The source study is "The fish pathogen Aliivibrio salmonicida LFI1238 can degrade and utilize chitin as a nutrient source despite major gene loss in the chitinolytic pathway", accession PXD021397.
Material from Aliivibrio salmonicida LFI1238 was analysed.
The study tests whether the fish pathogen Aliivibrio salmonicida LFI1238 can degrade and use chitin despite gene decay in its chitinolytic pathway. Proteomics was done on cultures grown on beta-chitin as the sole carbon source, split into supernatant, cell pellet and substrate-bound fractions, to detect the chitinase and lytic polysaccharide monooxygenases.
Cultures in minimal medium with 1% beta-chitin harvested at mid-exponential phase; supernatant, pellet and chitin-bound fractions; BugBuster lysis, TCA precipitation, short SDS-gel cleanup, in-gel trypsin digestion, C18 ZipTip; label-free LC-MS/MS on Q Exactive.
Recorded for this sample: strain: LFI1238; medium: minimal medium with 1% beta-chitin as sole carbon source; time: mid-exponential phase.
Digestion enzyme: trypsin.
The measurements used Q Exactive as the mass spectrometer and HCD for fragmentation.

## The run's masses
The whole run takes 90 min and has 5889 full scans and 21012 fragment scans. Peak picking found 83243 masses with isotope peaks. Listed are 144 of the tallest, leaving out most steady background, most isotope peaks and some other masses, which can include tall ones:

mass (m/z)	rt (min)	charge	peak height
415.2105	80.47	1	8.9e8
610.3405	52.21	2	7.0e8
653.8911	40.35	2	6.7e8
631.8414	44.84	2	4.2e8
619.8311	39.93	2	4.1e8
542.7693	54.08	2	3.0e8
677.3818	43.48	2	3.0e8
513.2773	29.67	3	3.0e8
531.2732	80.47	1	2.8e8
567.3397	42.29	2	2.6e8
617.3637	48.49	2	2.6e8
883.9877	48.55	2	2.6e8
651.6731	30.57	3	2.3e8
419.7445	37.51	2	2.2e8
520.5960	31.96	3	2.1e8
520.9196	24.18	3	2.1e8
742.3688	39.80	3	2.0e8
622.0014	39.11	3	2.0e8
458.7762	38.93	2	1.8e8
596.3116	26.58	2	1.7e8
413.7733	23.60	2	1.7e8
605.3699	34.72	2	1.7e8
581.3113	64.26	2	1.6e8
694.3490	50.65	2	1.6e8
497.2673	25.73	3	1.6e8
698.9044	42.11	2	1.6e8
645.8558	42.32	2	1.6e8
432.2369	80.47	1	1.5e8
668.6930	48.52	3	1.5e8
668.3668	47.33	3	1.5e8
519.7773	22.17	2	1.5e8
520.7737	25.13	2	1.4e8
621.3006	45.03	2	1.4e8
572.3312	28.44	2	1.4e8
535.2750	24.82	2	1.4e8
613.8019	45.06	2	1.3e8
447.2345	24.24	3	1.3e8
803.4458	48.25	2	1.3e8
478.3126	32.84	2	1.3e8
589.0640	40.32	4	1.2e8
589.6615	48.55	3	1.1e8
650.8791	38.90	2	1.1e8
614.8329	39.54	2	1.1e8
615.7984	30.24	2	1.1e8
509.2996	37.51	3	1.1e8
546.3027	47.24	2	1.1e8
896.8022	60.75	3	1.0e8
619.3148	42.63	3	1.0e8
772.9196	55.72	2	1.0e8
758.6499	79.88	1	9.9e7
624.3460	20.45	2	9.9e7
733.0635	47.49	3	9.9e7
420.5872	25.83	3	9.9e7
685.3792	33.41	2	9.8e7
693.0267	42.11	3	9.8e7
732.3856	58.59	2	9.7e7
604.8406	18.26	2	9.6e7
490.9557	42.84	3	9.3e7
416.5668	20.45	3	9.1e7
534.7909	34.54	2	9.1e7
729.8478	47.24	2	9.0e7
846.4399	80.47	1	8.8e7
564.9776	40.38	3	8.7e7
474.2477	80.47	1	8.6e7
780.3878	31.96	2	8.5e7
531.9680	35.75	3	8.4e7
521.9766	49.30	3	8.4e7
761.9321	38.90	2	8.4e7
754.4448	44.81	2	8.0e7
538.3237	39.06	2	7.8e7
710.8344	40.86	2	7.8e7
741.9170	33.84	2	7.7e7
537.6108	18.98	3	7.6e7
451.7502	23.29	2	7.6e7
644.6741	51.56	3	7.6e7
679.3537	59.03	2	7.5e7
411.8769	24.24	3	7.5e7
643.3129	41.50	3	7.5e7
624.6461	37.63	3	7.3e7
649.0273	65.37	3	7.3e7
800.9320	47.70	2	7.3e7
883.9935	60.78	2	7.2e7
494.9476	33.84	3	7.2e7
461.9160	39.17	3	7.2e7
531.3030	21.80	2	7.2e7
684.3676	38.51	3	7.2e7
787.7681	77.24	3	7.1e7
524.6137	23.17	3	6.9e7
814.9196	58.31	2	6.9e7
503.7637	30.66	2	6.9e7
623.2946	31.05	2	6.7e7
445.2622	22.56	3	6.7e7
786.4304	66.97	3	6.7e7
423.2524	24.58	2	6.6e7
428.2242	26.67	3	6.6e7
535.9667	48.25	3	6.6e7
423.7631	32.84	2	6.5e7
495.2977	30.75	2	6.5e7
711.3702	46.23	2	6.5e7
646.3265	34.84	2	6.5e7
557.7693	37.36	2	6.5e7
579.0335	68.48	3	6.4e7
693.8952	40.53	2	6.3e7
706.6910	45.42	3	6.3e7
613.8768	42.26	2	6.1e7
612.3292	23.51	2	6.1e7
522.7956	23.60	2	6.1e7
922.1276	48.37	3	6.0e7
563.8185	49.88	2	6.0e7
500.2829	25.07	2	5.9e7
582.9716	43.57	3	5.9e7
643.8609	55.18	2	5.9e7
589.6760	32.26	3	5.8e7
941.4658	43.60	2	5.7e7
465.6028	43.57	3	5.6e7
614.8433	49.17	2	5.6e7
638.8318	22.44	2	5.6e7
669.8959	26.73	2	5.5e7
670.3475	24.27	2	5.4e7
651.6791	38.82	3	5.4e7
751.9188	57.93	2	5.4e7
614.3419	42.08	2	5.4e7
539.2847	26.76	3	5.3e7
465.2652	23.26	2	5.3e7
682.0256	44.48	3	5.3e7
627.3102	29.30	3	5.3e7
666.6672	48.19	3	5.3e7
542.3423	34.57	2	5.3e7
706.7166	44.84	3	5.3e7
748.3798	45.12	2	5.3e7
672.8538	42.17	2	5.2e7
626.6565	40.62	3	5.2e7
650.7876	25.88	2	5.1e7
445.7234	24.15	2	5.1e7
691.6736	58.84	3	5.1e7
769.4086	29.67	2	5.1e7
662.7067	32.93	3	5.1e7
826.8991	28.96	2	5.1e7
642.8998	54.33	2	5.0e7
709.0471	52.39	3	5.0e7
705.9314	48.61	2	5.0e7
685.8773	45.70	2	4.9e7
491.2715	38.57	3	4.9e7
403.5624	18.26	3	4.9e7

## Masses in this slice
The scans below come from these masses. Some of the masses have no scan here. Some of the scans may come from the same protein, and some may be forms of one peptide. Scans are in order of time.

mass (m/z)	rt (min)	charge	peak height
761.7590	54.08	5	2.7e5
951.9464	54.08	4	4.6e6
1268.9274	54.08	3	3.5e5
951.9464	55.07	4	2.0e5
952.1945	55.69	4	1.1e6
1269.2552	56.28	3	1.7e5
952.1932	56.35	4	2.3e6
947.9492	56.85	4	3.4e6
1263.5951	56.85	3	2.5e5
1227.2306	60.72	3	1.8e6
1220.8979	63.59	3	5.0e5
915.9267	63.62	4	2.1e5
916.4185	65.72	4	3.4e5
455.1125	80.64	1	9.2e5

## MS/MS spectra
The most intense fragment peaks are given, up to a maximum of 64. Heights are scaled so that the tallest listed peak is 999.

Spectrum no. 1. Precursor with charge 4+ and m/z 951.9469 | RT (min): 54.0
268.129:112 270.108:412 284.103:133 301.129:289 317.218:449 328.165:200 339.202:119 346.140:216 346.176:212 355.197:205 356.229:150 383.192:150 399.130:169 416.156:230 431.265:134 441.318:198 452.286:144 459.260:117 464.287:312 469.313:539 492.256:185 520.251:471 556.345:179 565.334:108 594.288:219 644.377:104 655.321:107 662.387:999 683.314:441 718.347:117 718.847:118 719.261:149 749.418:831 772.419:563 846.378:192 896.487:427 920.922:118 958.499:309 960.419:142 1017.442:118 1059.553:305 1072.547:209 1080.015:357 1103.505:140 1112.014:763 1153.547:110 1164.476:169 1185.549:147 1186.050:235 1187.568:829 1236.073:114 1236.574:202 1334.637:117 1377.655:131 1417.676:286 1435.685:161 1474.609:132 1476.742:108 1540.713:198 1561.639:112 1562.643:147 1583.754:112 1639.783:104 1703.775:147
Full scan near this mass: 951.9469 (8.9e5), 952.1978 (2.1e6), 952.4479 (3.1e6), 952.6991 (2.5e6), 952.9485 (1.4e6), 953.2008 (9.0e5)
Annotated peaks: 270.108 internal PGD, 301.129 internal WN, 317.218 y3, 328.165 internal TFP-H2O, 339.202 b3-NH3, 346.176 internal TFP, 356.229 b3, 383.192 internal PGDI, 416.156 internal WND, 441.318 a4, 452.286 b4-NH3, 459.260 internal PTFI, 464.287 y4, 469.313 b4, 520.251 internal PGDIH, 556.345 b5, 565.334 y5, 594.288 b10++, 644.377 y6-H2O, 662.387 y6, 683.314 internal PGDIHY, 718.347 b12++, 718.847 b12++ isotope, 749.418 y7, 772.419 b7, 896.487 y8, 920.922 y15++, 958.499 b8, 1059.553 y9, 1072.547 b9, 1080.015 y19-CH4SO++, 1103.505 y19-NH3++, 1112.014 y19++, 1153.547 y20-CH4SO++, 1185.549 y20++, 1186.050 y20++ isotope, 1187.568 b10, 1236.073 y21++, 1236.574 y21++ isotope, 1334.637 b11, 1377.655 y12, 1417.676 b12-H2O, 1435.685 b12, 1540.713 y13, 1639.783 y14-CH4SO, 1703.775 y14
Interpretation: KLNISSEWNDFTFPGDIHYYNGM[Oxidation]YFSPTFIGK (prob. 99%)
Protein: Exported protein, putative phage protein (VSAL_I1922, B6EGM7)

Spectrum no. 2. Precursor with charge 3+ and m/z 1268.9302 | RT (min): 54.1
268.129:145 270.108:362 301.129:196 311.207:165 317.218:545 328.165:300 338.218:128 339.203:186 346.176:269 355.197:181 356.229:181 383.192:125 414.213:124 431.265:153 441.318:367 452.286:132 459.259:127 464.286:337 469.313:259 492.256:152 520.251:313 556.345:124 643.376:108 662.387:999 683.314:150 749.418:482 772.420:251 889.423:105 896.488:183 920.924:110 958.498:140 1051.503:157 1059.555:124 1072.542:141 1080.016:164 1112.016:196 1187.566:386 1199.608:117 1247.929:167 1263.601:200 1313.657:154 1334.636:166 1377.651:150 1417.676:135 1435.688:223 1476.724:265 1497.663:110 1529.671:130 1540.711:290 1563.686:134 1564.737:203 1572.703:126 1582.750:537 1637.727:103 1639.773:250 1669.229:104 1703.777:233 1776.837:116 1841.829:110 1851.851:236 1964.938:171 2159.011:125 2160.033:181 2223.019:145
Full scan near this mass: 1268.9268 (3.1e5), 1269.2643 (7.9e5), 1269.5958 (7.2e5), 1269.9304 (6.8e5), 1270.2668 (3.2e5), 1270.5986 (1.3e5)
Same neutral mass as scan 1, in a different charge state and at about the same time. Shared peaks include that scan's y7, y8, y9, y12, y13, y14, y15++ and y19++.
Annotated peaks: 270.108 internal PGD, 301.129 internal WN, 317.218 y3, 328.165 internal TFP-H2O, 338.218 b3-H2O, 339.203 b3-NH3, 346.176 internal TFP, 356.229 b3, 383.192 internal PGDI, 414.213 internal IHY, 441.318 a4, 452.286 b4-NH3, 459.259 internal PTFI, 464.286 y4, 469.313 b4, 520.251 internal PGDIH, 556.345 b5, 643.376 b6, 662.387 y6, 683.314 internal PGDIHY, 749.418 y7, 772.420 b7, 896.488 y8, 920.924 y15++, 958.498 b8, 1051.503 b18++, 1059.555 y9, 1072.542 b9, 1080.016 y19-CH4SO++, 1112.016 y19++, 1187.566 b10, 1199.608 y11-CH4SO, 1263.601 y11, 1313.657 y12-CH4SO, 1334.636 b11, 1377.651 y12, 1417.676 b12-H2O, 1435.688 b12, 1476.724 y13-CH4SO, 1540.711 y13, 1563.686 b26-NH3++, 1564.737 b13-H2O, 1572.703 y26-H2O++, 1582.750 b13, 1639.773 y14-CH4SO, 1703.777 y14, 1776.837 y15-CH4SO, 1851.851 b16, 1964.938 b17, 2159.011 y19-CH4SO, 2223.019 y19
Interpretation: KLNISSEWNDFTFPGDIHYYNGM[Oxidation]YFSPTFIGK (prob. 99%)
Protein: Exported protein, putative phage protein (VSAL_I1922, B6EGM7)

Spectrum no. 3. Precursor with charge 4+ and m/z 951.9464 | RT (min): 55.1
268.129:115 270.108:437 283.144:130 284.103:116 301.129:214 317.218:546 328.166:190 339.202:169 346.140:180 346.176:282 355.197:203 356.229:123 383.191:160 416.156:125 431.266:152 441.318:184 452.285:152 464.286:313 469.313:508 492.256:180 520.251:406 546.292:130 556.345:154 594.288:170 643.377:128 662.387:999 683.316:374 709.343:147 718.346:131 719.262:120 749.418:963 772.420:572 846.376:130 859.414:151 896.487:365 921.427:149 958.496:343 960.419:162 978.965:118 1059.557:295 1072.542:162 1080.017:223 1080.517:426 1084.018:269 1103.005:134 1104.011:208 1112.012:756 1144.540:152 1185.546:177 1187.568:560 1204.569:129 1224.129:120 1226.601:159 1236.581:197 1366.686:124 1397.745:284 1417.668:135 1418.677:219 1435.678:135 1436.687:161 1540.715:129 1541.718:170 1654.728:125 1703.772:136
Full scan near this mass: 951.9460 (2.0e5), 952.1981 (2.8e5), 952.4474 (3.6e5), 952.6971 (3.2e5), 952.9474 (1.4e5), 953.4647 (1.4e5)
Same precursor as scan 1. The peaks in common include scan 1's y6, y7, y8, y9, y13, y14, y19++ and y20++.
Annotated peaks: 270.108 internal PGD, 301.129 internal WN, 317.218 y3, 328.166 internal TFP-H2O, 339.202 b3-NH3, 346.176 internal TFP, 356.229 b3, 383.191 internal PGDI, 416.156 internal WND, 441.318 a4, 452.285 b4-NH3, 464.286 y4, 469.313 b4, 520.251 internal PGDIH, 556.345 b5, 594.288 b10++, 643.377 b6, 662.387 y6, 683.316 internal PGDIHY, 709.343 b12-H2O++, 718.346 b12++, 749.418 y7, 772.420 b7, 896.487 y8, 958.496 b8, 1059.557 y9, 1072.542 b9, 1080.017 y19-CH4SO++, 1080.517 y19-CH4SO++ isotope, 1103.005 y19-H2O++, 1112.012 y19++, 1185.546 y20++, 1187.568 b10, 1417.668 b12-H2O, 1418.677 b12-H2O isotope, 1435.678 b12, 1436.687 b12 isotope, 1540.715 y13, 1541.718 y13 isotope, 1703.772 y14
Interpretation: KLNISSEWNDFTFPGDIHYYNGM[Oxidation]YFSPTFIGK (prob. 99%)
Protein: Exported protein, putative phage protein (VSAL_I1922, B6EGM7)

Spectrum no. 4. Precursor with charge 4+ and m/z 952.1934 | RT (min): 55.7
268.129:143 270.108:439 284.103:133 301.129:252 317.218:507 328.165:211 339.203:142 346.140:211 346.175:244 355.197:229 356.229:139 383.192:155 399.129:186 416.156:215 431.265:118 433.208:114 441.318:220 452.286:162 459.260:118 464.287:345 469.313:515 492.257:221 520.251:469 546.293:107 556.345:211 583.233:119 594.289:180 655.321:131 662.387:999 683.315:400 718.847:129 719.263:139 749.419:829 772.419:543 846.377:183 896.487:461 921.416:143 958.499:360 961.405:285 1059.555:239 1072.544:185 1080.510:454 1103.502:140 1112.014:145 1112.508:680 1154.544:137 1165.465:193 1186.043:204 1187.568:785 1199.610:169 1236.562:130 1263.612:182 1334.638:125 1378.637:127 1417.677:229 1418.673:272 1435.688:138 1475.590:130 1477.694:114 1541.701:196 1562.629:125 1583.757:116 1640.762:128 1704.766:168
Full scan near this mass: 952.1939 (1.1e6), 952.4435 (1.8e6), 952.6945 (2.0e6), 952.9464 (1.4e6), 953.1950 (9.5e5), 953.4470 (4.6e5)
Against scan 2, this peptide measures about 0.98 Da heavier. The peaks in common include that scan's b12, y3, y4, y6, y7, y8, y9 and y11. Shifted by that mass, divided by the ion's charge: that scan's y12 to 1378.637, y13 to 1541.701, y14 to 1704.766, y15++ to 921.416, y19++ to 1112.508.
Annotated peaks: 270.108 internal PGD, 301.129 internal WN, 317.218 y3, 328.165 internal TFP-H2O, 339.203 b3-NH3, 346.175 internal TFP, 356.229 b3, 383.192 internal PGDI, 416.156 internal WND, 433.208 internal FSPT, 441.318 a4, 452.286 b4-NH3, 459.260 internal PTFI, 464.287 y4, 469.313 b4, 520.251 internal PGDIH, 556.345 b5, 594.289 b10++, 662.387 y6, 683.315 internal PGDIHY, 749.419 y7, 772.419 b7, 896.487 y8, 921.416 y15++, 958.499 b8, 1059.555 y9, 1072.544 b9, 1080.510 y19-CH4SO++, 1103.502 y19-H2O++, 1112.508 y19++, 1186.043 y20++, 1187.568 b10, 1199.610 y11-CH4SO, 1236.562 y21++, 1263.612 y11, 1334.638 b11, 1378.637 y12, 1417.677 b12-H2O, 1418.673 b12-H2O isotope, 1435.688 b12, 1477.694 y13-CH4SO, 1541.701 y13, 1640.762 y14-CH4SO, 1704.766 y14
Interpretation: KLNISSEWNDFTFPGDIHYYN[Deamidated]GM[Oxidation]YFSPTFIGK (prob. 99%)
Protein: Exported protein, putative phage protein (VSAL_I1922, B6EGM7)

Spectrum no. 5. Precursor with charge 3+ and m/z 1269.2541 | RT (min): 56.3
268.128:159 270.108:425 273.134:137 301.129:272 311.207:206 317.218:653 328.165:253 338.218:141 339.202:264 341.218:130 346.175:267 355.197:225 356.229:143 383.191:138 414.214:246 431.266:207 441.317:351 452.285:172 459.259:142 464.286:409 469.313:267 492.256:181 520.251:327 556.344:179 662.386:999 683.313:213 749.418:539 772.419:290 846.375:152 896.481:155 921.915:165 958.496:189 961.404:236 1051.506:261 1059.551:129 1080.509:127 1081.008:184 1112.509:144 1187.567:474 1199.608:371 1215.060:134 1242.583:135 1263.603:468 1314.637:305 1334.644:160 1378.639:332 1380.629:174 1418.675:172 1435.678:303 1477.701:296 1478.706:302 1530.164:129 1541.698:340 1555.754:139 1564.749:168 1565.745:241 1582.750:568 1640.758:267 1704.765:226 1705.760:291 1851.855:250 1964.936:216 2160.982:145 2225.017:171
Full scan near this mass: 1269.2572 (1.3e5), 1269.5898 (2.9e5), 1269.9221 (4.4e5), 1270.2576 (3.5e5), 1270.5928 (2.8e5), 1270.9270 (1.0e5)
Same neutral mass as scan 4, in a different charge state. The peaks in common include scan 4's y7, y8, y9, y11, y12, y13, y14 and y19++.
Annotated peaks: 270.108 internal PGD, 273.134 internal WN-CO, 301.129 internal WN, 317.218 y3, 328.165 internal TFP-H2O, 338.218 b3-H2O, 339.202 b3-NH3, 341.218 internal LNI, 346.175 internal TFP, 356.229 b3, 383.191 internal PGDI, 414.214 internal IHY, 441.317 a4, 452.285 b4-NH3, 459.259 internal PTFI, 464.286 y4, 469.313 b4, 520.251 internal PGDIH, 556.344 b5, 662.386 y6, 683.313 internal PGDIHY, 749.418 y7, 772.419 b7, 896.481 y8, 958.496 b8, 1051.506 b18++, 1059.551 y9, 1080.509 y19-CH4SO++, 1081.008 y19-CH4SO++ isotope, 1112.509 y19++, 1187.567 b10, 1199.608 y11-CH4SO, 1263.603 y11, 1314.637 y12-CH4SO, 1334.644 b11, 1378.639 y12, 1435.678 b12, 1477.701 y13-CH4SO, 1478.706 y13-CH4SO isotope, 1541.698 y13, 1564.749 b13-H2O, 1565.745 b13-H2O isotope, 1582.750 b13, 1640.758 y14-CH4SO, 1704.765 y14, 1705.760 y14 isotope, 1851.855 b16, 1964.936 b17
Interpretation: KLNISSEWNDFTFPGDIHYYN[Deamidated]GM[Oxidation]YFSPTFIGK (prob. 99%)
Protein: Exported protein, putative phage protein (VSAL_I1922, B6EGM7)

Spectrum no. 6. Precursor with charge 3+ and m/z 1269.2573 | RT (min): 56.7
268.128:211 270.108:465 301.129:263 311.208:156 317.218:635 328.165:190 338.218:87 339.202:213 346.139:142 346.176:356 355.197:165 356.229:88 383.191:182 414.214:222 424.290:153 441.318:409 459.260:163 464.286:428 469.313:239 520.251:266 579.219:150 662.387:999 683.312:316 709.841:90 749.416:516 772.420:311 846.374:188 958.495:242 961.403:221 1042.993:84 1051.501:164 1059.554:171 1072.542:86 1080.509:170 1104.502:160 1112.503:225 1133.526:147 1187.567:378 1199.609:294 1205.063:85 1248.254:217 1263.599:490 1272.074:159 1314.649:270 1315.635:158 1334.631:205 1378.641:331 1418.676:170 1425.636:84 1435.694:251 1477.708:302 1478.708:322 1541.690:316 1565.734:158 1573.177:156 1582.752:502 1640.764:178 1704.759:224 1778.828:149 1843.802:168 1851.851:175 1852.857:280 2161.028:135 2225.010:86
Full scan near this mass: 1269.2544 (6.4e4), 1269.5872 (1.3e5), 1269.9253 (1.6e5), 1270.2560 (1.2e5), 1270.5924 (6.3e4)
Same neutral mass as scan 4, at another charge. The peaks in common include that scan's y6, y7, y9, y11, y12, y13, y14 and y19++.
Annotated peaks: 270.108 internal PGD, 301.129 internal WN, 317.218 y3, 328.165 internal TFP-H2O, 338.218 b3-H2O, 339.202 b3-NH3, 346.176 internal TFP, 356.229 b3, 383.191 internal PGDI, 414.214 internal IHY, 441.318 a4, 459.260 internal PTFI, 464.286 y4, 469.313 b4, 520.251 internal PGDIH, 579.219 internal HYYN[Deamidated], 662.387 y6, 683.312 internal PGDIHY, 749.416 y7, 772.420 b7, 958.495 b8, 1042.993 b18-NH3++, 1051.501 b18++, 1059.554 y9, 1072.542 b9, 1080.509 y19-CH4SO++, 1112.503 y19++, 1187.567 b10, 1199.609 y11-CH4SO, 1263.599 y11, 1272.074 b21++, 1334.631 b11, 1378.641 y12, 1435.694 b12, 1541.690 y13, 1565.734 b13-NH3, 1573.177 y26-H2O++, 1582.752 b13, 1640.764 y14-CH4SO, 1704.759 y14, 1851.851 b16, 1852.857 b16 isotope
Interpretation: KLNISSEWNDFTFPGDIHYYN[Deamidated]GM[Oxidation]YFSPTFIGK (prob. 99%)
Protein: Exported protein, putative phage protein (VSAL_I1922, B6EGM7)

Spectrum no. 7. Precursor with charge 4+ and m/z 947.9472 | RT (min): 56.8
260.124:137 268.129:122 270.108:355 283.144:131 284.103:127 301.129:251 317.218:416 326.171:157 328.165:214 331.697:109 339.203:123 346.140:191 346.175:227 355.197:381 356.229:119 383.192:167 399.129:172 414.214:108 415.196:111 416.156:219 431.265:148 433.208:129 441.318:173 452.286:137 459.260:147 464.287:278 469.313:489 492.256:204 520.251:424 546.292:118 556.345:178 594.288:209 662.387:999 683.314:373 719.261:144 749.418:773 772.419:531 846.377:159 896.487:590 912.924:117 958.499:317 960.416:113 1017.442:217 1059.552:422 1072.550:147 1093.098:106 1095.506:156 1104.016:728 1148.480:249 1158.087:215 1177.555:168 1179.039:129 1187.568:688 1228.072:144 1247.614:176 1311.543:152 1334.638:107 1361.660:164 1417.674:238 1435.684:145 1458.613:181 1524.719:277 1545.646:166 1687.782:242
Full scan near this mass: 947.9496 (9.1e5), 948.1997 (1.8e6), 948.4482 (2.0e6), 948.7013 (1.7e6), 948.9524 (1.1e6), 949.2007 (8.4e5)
Against scan 3, this peptide measures about 16.00 Da lighter. Shared peaks include scan 3's b10++, b12, y3, y4, y6, y7, y8 and y9. Shifted by that mass, divided by the ion's charge: that scan's y13 to 1524.719, y14 to 1687.782, y19++ to 1104.016, y20++ to 1177.555.
Annotated peaks: 270.108 internal PGD, 301.129 internal WN, 317.218 y3, 328.165 internal TFP-H2O, 331.697 y6++, 339.203 b3-NH3, 346.175 internal TFP, 356.229 b3, 383.192 internal PGDI, 414.214 internal IHY, 416.156 internal WND, 433.208 internal FSPT, 441.318 a4, 452.286 b4-NH3, 459.260 internal PTFI, 464.287 y4, 469.313 b4, 520.251 internal PGDIH, 556.345 b5, 594.288 b10++, 662.387 y6, 683.314 internal PGDIHY, 749.418 y7, 772.419 b7, 896.487 y8, 912.924 y15++, 958.499 b8, 1059.552 y9, 1072.550 b9, 1095.506 y19-NH3++, 1104.016 y19++, 1177.555 y20++, 1187.568 b10, 1228.072 y21++, 1247.614 y11, 1334.638 b11, 1361.660 y12, 1417.674 b12-H2O, 1435.684 b12, 1524.719 y13, 1687.782 y14
Interpretation: KLNISSEWNDFTFPGDIHYYNGMYFSPTFIGK (prob. 99%)
Protein: Exported protein, putative phage protein (VSAL_I1922, B6EGM7)

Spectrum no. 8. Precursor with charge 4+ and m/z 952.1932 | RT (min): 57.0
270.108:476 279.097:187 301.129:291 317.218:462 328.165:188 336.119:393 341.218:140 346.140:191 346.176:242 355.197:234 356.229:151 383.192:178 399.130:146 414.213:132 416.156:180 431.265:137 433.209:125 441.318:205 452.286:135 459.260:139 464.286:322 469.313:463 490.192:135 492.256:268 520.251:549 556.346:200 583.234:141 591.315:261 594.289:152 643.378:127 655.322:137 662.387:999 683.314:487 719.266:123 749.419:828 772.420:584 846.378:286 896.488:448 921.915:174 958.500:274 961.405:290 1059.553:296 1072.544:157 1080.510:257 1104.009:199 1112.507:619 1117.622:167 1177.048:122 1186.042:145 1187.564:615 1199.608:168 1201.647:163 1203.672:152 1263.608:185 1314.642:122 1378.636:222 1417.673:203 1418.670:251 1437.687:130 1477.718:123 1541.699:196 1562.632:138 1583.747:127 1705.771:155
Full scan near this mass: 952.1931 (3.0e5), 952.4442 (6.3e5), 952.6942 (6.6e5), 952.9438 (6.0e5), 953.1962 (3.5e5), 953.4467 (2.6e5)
Same precursor as scan 4. Recurring here: that scan's y7, y8, y9, y11, y12, y13, y19++ and y20++.
Annotated peaks: 270.108 internal PGD, 279.097 internal YN[Deamidated], 301.129 internal WN, 317.218 y3, 328.165 internal TFP-H2O, 336.119 internal YN[Deamidated]G, 341.218 internal LNI, 346.176 internal TFP, 356.229 b3, 383.192 internal PGDI, 414.213 internal IHY, 416.156 internal WND, 433.209 internal FSPT, 441.318 a4, 452.286 b4-NH3, 459.260 internal PTFI, 464.286 y4, 469.313 b4, 490.192 internal SSEW, 520.251 internal PGDIH, 556.346 b5, 594.289 b10++, 643.378 b6, 662.387 y6, 683.314 internal PGDIHY, 749.419 y7, 772.420 b7, 896.488 y8, 958.500 b8, 1059.553 y9, 1072.544 b9, 1080.510 y19-CH4SO++, 1112.507 y19++, 1186.042 y20++, 1187.564 b10, 1199.608 y11-CH4SO, 1263.608 y11, 1314.642 y12-CH4SO, 1378.636 y12, 1417.673 b12-H2O, 1418.670 b12-NH3, 1541.699 y13
Interpretation: KLNISSEWNDFTFPGDIHYYN[Deamidated]GM[Oxidation]YFSPTFIGK (prob. 99%)
Protein: Exported protein, putative phage protein (VSAL_I1922, B6EGM7)

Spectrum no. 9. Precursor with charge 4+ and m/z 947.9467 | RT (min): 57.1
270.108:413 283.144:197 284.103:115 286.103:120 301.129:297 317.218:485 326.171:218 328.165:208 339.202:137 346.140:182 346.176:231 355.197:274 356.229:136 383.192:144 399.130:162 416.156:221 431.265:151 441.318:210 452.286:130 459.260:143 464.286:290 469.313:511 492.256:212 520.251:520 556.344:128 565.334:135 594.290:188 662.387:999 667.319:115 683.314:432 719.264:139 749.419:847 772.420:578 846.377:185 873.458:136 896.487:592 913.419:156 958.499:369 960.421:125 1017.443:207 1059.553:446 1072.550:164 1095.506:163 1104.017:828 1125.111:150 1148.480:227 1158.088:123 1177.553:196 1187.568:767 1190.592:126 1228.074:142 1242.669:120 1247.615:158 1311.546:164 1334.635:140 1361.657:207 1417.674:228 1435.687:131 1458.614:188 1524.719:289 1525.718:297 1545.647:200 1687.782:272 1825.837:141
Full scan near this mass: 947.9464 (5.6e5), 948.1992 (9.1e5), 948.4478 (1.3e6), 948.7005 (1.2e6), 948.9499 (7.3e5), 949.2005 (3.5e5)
The same precursor as scan 7 and at about the same time. The peaks in common include that scan's y9, y11, y12, y13, y14, y19++, y20++ and y21++.
Annotated peaks: 270.108 internal PGD, 301.129 internal WN, 317.218 y3, 328.165 internal TFP-H2O, 339.202 b3-NH3, 346.176 internal TFP, 356.229 b3, 383.192 internal PGDI, 416.156 internal WND, 441.318 a4, 452.286 b4-NH3, 459.260 internal PTFI, 464.286 y4, 469.313 b4, 520.251 internal PGDIH, 556.344 b5, 565.334 y5, 594.290 b10++, 662.387 y6, 683.314 internal PGDIHY, 749.419 y7, 772.420 b7, 896.487 y8, 958.499 b8, 1059.553 y9, 1072.550 b9, 1095.506 y19-NH3++, 1104.017 y19++, 1177.553 y20++, 1187.568 b10, 1190.592 y10, 1228.074 y21++, 1247.615 y11, 1334.635 b11, 1361.657 y12, 1417.674 b12-H2O, 1435.687 b12, 1524.719 y13, 1525.718 y13 isotope, 1687.782 y14
Interpretation: KLNISSEWNDFTFPGDIHYYNGMYFSPTFIGK (prob. 99%)
Protein: Exported protein, putative phage protein (VSAL_I1922, B6EGM7)

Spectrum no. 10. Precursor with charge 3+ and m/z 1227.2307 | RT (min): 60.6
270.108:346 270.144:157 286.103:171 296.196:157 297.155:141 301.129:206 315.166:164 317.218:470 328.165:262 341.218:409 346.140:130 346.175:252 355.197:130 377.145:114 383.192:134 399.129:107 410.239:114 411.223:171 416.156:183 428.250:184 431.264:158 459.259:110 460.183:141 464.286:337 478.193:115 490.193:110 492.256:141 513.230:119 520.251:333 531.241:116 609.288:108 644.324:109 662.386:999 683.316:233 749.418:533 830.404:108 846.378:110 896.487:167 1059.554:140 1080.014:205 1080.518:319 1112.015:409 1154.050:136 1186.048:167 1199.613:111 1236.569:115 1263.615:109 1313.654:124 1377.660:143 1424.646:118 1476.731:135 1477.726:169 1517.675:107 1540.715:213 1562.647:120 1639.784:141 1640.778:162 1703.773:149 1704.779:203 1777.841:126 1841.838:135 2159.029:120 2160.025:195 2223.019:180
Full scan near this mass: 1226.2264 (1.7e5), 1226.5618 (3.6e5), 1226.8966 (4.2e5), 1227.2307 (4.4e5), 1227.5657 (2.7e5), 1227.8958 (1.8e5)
Annotated peaks: 270.108 internal PGD, 297.155 internal NIS-H2O, 301.129 internal HY, 315.166 internal NIS, 317.218 y3, 328.165 internal TFP-H2O, 341.218 b3, 346.175 internal TFP, 383.192 internal PGDI, 410.239 b4-H2O, 411.223 b4-NH3, 428.250 b4, 459.259 internal PTFI, 464.286 y4, 490.193 internal SSEW, 520.251 internal PGDIH, 644.324 b6, 662.386 y6, 683.316 internal PGDIHY, 749.418 y7, 830.404 b7, 896.487 y8, 1059.554 y9, 1080.014 y19-CH4SO++, 1080.518 y19-CH4SO++ isotope, 1112.015 y19++, 1199.613 y11-CH4SO, 1263.615 y11, 1313.654 y12-CH4SO, 1377.660 y12, 1517.675 y25++, 1540.715 y13, 1639.784 y14-CH4SO, 1640.778 y14-CH4SO isotope, 1703.773 y14, 1704.779 y14 isotope, 2159.029 y19-CH4SO, 2160.025 y19-CH4SO isotope, 2223.019 y19
Interpretation: LNISSEWN[Deamidated]DFTFPGDIHYYNGM[Oxidation]YFSPTFIGK picked at isotope +2 (prob. 80%); or LNISSEWNDFTFPGDIHYYNGM[Oxidation]YFSPTFIGK picked at isotope +3 (prob. 10%)
The extra dalton could be deamidation or an isotope peak.
Protein: Exported protein, putative phage protein (VSAL_I1922, B6EGM7)

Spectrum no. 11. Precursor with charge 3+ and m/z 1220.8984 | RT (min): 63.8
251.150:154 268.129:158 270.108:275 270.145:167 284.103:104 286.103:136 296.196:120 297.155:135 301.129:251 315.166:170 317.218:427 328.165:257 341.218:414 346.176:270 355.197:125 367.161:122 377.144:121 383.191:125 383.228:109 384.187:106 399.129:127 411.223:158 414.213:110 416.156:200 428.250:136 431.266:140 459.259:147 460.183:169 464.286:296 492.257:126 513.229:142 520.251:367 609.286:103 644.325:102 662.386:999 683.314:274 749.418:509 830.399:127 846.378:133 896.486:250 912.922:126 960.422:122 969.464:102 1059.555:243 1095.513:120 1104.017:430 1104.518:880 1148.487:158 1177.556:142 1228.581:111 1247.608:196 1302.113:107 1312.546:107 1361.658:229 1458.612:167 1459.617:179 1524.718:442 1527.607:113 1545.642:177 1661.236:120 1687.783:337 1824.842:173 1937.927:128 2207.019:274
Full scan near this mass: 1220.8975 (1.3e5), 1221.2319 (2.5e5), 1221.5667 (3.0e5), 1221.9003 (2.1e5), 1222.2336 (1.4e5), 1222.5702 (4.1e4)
Compared with scan 9, this peptide measures about 128.08 Da lighter. The peaks in common include that scan's y8, y9, y11, y12, y13, y14, y19++ and y20++. Shifted by that mass: scan 9's b5 to 428.250 (b4 here), b7 to 644.325 (b6 here), b8 to 830.399 (b7 here).
Annotated peaks: 251.150 internal IH, 270.108 internal PGD, 297.155 internal NIS-H2O, 301.129 internal WN, 315.166 internal NIS, 317.218 y3, 328.165 internal TFP-H2O, 341.218 b3, 346.176 internal TFP, 377.144 internal NDF, 383.191 internal PGDI, 411.223 b4-NH3, 414.213 internal IHY, 416.156 internal WND, 428.250 b4, 459.259 internal PTFI, 464.286 y4, 520.251 internal PGDIH, 644.325 b6, 662.386 y6, 683.314 internal PGDIHY, 749.418 y7, 830.399 b7, 896.486 y8, 912.922 y15++, 969.464 y16++, 1059.555 y9, 1104.017 y19++, 1104.518 y19++ isotope, 1177.556 y20++, 1247.608 y11, 1361.658 y12, 1524.718 y13, 1687.783 y14, 1824.842 y15, 1937.927 y16, 2207.019 y19
Interpretation: LNISSEWNDFTFPGDIHYYNGMYFSPTFIGK (prob. 99%)
Protein: Exported protein, putative phage protein (VSAL_I1922, B6EGM7)

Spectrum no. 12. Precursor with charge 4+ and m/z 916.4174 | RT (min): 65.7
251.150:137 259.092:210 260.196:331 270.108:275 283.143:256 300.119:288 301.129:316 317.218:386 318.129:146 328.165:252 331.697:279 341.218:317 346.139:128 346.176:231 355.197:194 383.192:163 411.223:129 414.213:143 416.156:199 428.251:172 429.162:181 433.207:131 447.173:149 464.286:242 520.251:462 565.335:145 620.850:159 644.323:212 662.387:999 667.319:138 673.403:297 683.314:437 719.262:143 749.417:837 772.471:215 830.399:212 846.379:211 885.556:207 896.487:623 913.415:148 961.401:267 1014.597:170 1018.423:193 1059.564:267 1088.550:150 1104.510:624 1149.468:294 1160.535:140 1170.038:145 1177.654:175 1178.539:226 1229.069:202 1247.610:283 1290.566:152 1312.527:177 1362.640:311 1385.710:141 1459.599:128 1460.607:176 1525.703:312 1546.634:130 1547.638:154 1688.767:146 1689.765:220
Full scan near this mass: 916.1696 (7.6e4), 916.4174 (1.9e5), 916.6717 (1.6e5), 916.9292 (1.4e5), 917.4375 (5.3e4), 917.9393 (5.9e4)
Annotated peaks: 251.150 internal IH, 270.108 internal PGD, 301.129 internal WN, 317.218 y3, 328.165 internal TFP-H2O, 331.697 y6++, 341.218 b3, 346.176 internal TFP, 383.192 internal PGDI, 411.223 b4-NH3, 414.213 internal IHY, 416.156 internal WND, 428.251 b4, 433.207 internal FSPT, 464.286 y4, 520.251 internal PGDIH, 565.335 y5, 644.323 b6, 662.387 y6, 683.314 internal PGDIHY, 749.417 y7, 830.399 b7, 896.487 y8, 913.415 y15++, 1104.510 y19++, 1247.610 y11, 1290.566 b11-NH3, 1362.640 y12, 1525.703 y13, 1688.767 y14, 1689.765 y14 isotope
Interpretation: LNISSEWNDFTFPGDIHYYN[Deamidated]GMYFSPTFIGK picked at isotope +1 (prob. 90%)
Protein: Exported protein, putative phage protein (VSAL_I1922, B6EGM7)

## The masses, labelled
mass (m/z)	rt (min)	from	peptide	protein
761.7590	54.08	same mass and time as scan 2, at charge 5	KLNISSEWNDFTFPGDIHYYNGM[Oxidation]YFSPTFIGK	Exported protein, putative phage protein (B6EGM7)
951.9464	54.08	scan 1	KLNISSEWNDFTFPGDIHYYNGM[Oxidation]YFSPTFIGK	Exported protein, putative phage protein (B6EGM7)
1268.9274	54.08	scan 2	KLNISSEWNDFTFPGDIHYYNGM[Oxidation]YFSPTFIGK	Exported protein, putative phage protein (B6EGM7)
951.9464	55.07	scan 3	KLNISSEWNDFTFPGDIHYYNGM[Oxidation]YFSPTFIGK	Exported protein, putative phage protein (B6EGM7)
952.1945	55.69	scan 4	KLNISSEWNDFTFPGDIHYYN[Deamidated]GM[Oxidation]YFSPTFIGK	Exported protein, putative phage protein (B6EGM7)
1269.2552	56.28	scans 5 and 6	KLNISSEWNDFTFPGDIHYYN[Deamidated]GM[Oxidation]YFSPTFIGK	Exported protein, putative phage protein (B6EGM7)
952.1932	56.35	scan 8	KLNISSEWNDFTFPGDIHYYN[Deamidated]GM[Oxidation]YFSPTFIGK	Exported protein, putative phage protein (B6EGM7)
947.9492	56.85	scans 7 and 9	KLNISSEWNDFTFPGDIHYYNGMYFSPTFIGK	Exported protein, putative phage protein (B6EGM7)
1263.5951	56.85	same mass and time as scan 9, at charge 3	KLNISSEWNDFTFPGDIHYYNGMYFSPTFIGK	Exported protein, putative phage protein (B6EGM7)
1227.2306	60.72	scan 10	LNISSEWN[Deamidated]DFTFPGDIHYYNGM[Oxidation]YFSPTFIGK picked at isotope +2 (uncertain)	Exported protein, putative phage protein (B6EGM7)
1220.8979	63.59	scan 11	LNISSEWNDFTFPGDIHYYNGMYFSPTFIGK	Exported protein, putative phage protein (B6EGM7)
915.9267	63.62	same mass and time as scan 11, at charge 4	LNISSEWNDFTFPGDIHYYNGMYFSPTFIGK	Exported protein, putative phage protein (B6EGM7)
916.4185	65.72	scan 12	LNISSEWNDFTFPGDIHYYN[Deamidated]GMYFSPTFIGK picked at isotope +1	Exported protein, putative phage protein (B6EGM7)
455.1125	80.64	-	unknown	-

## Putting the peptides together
- Scans 1, 2, 3, 4, 5, 6, 7, 8, 9, 10, 11 and 12: 2 peptides of Exported protein, putative phage protein (VSAL_I1922, B6EGM7). These scans cover residues 479-510 of its 741 residues.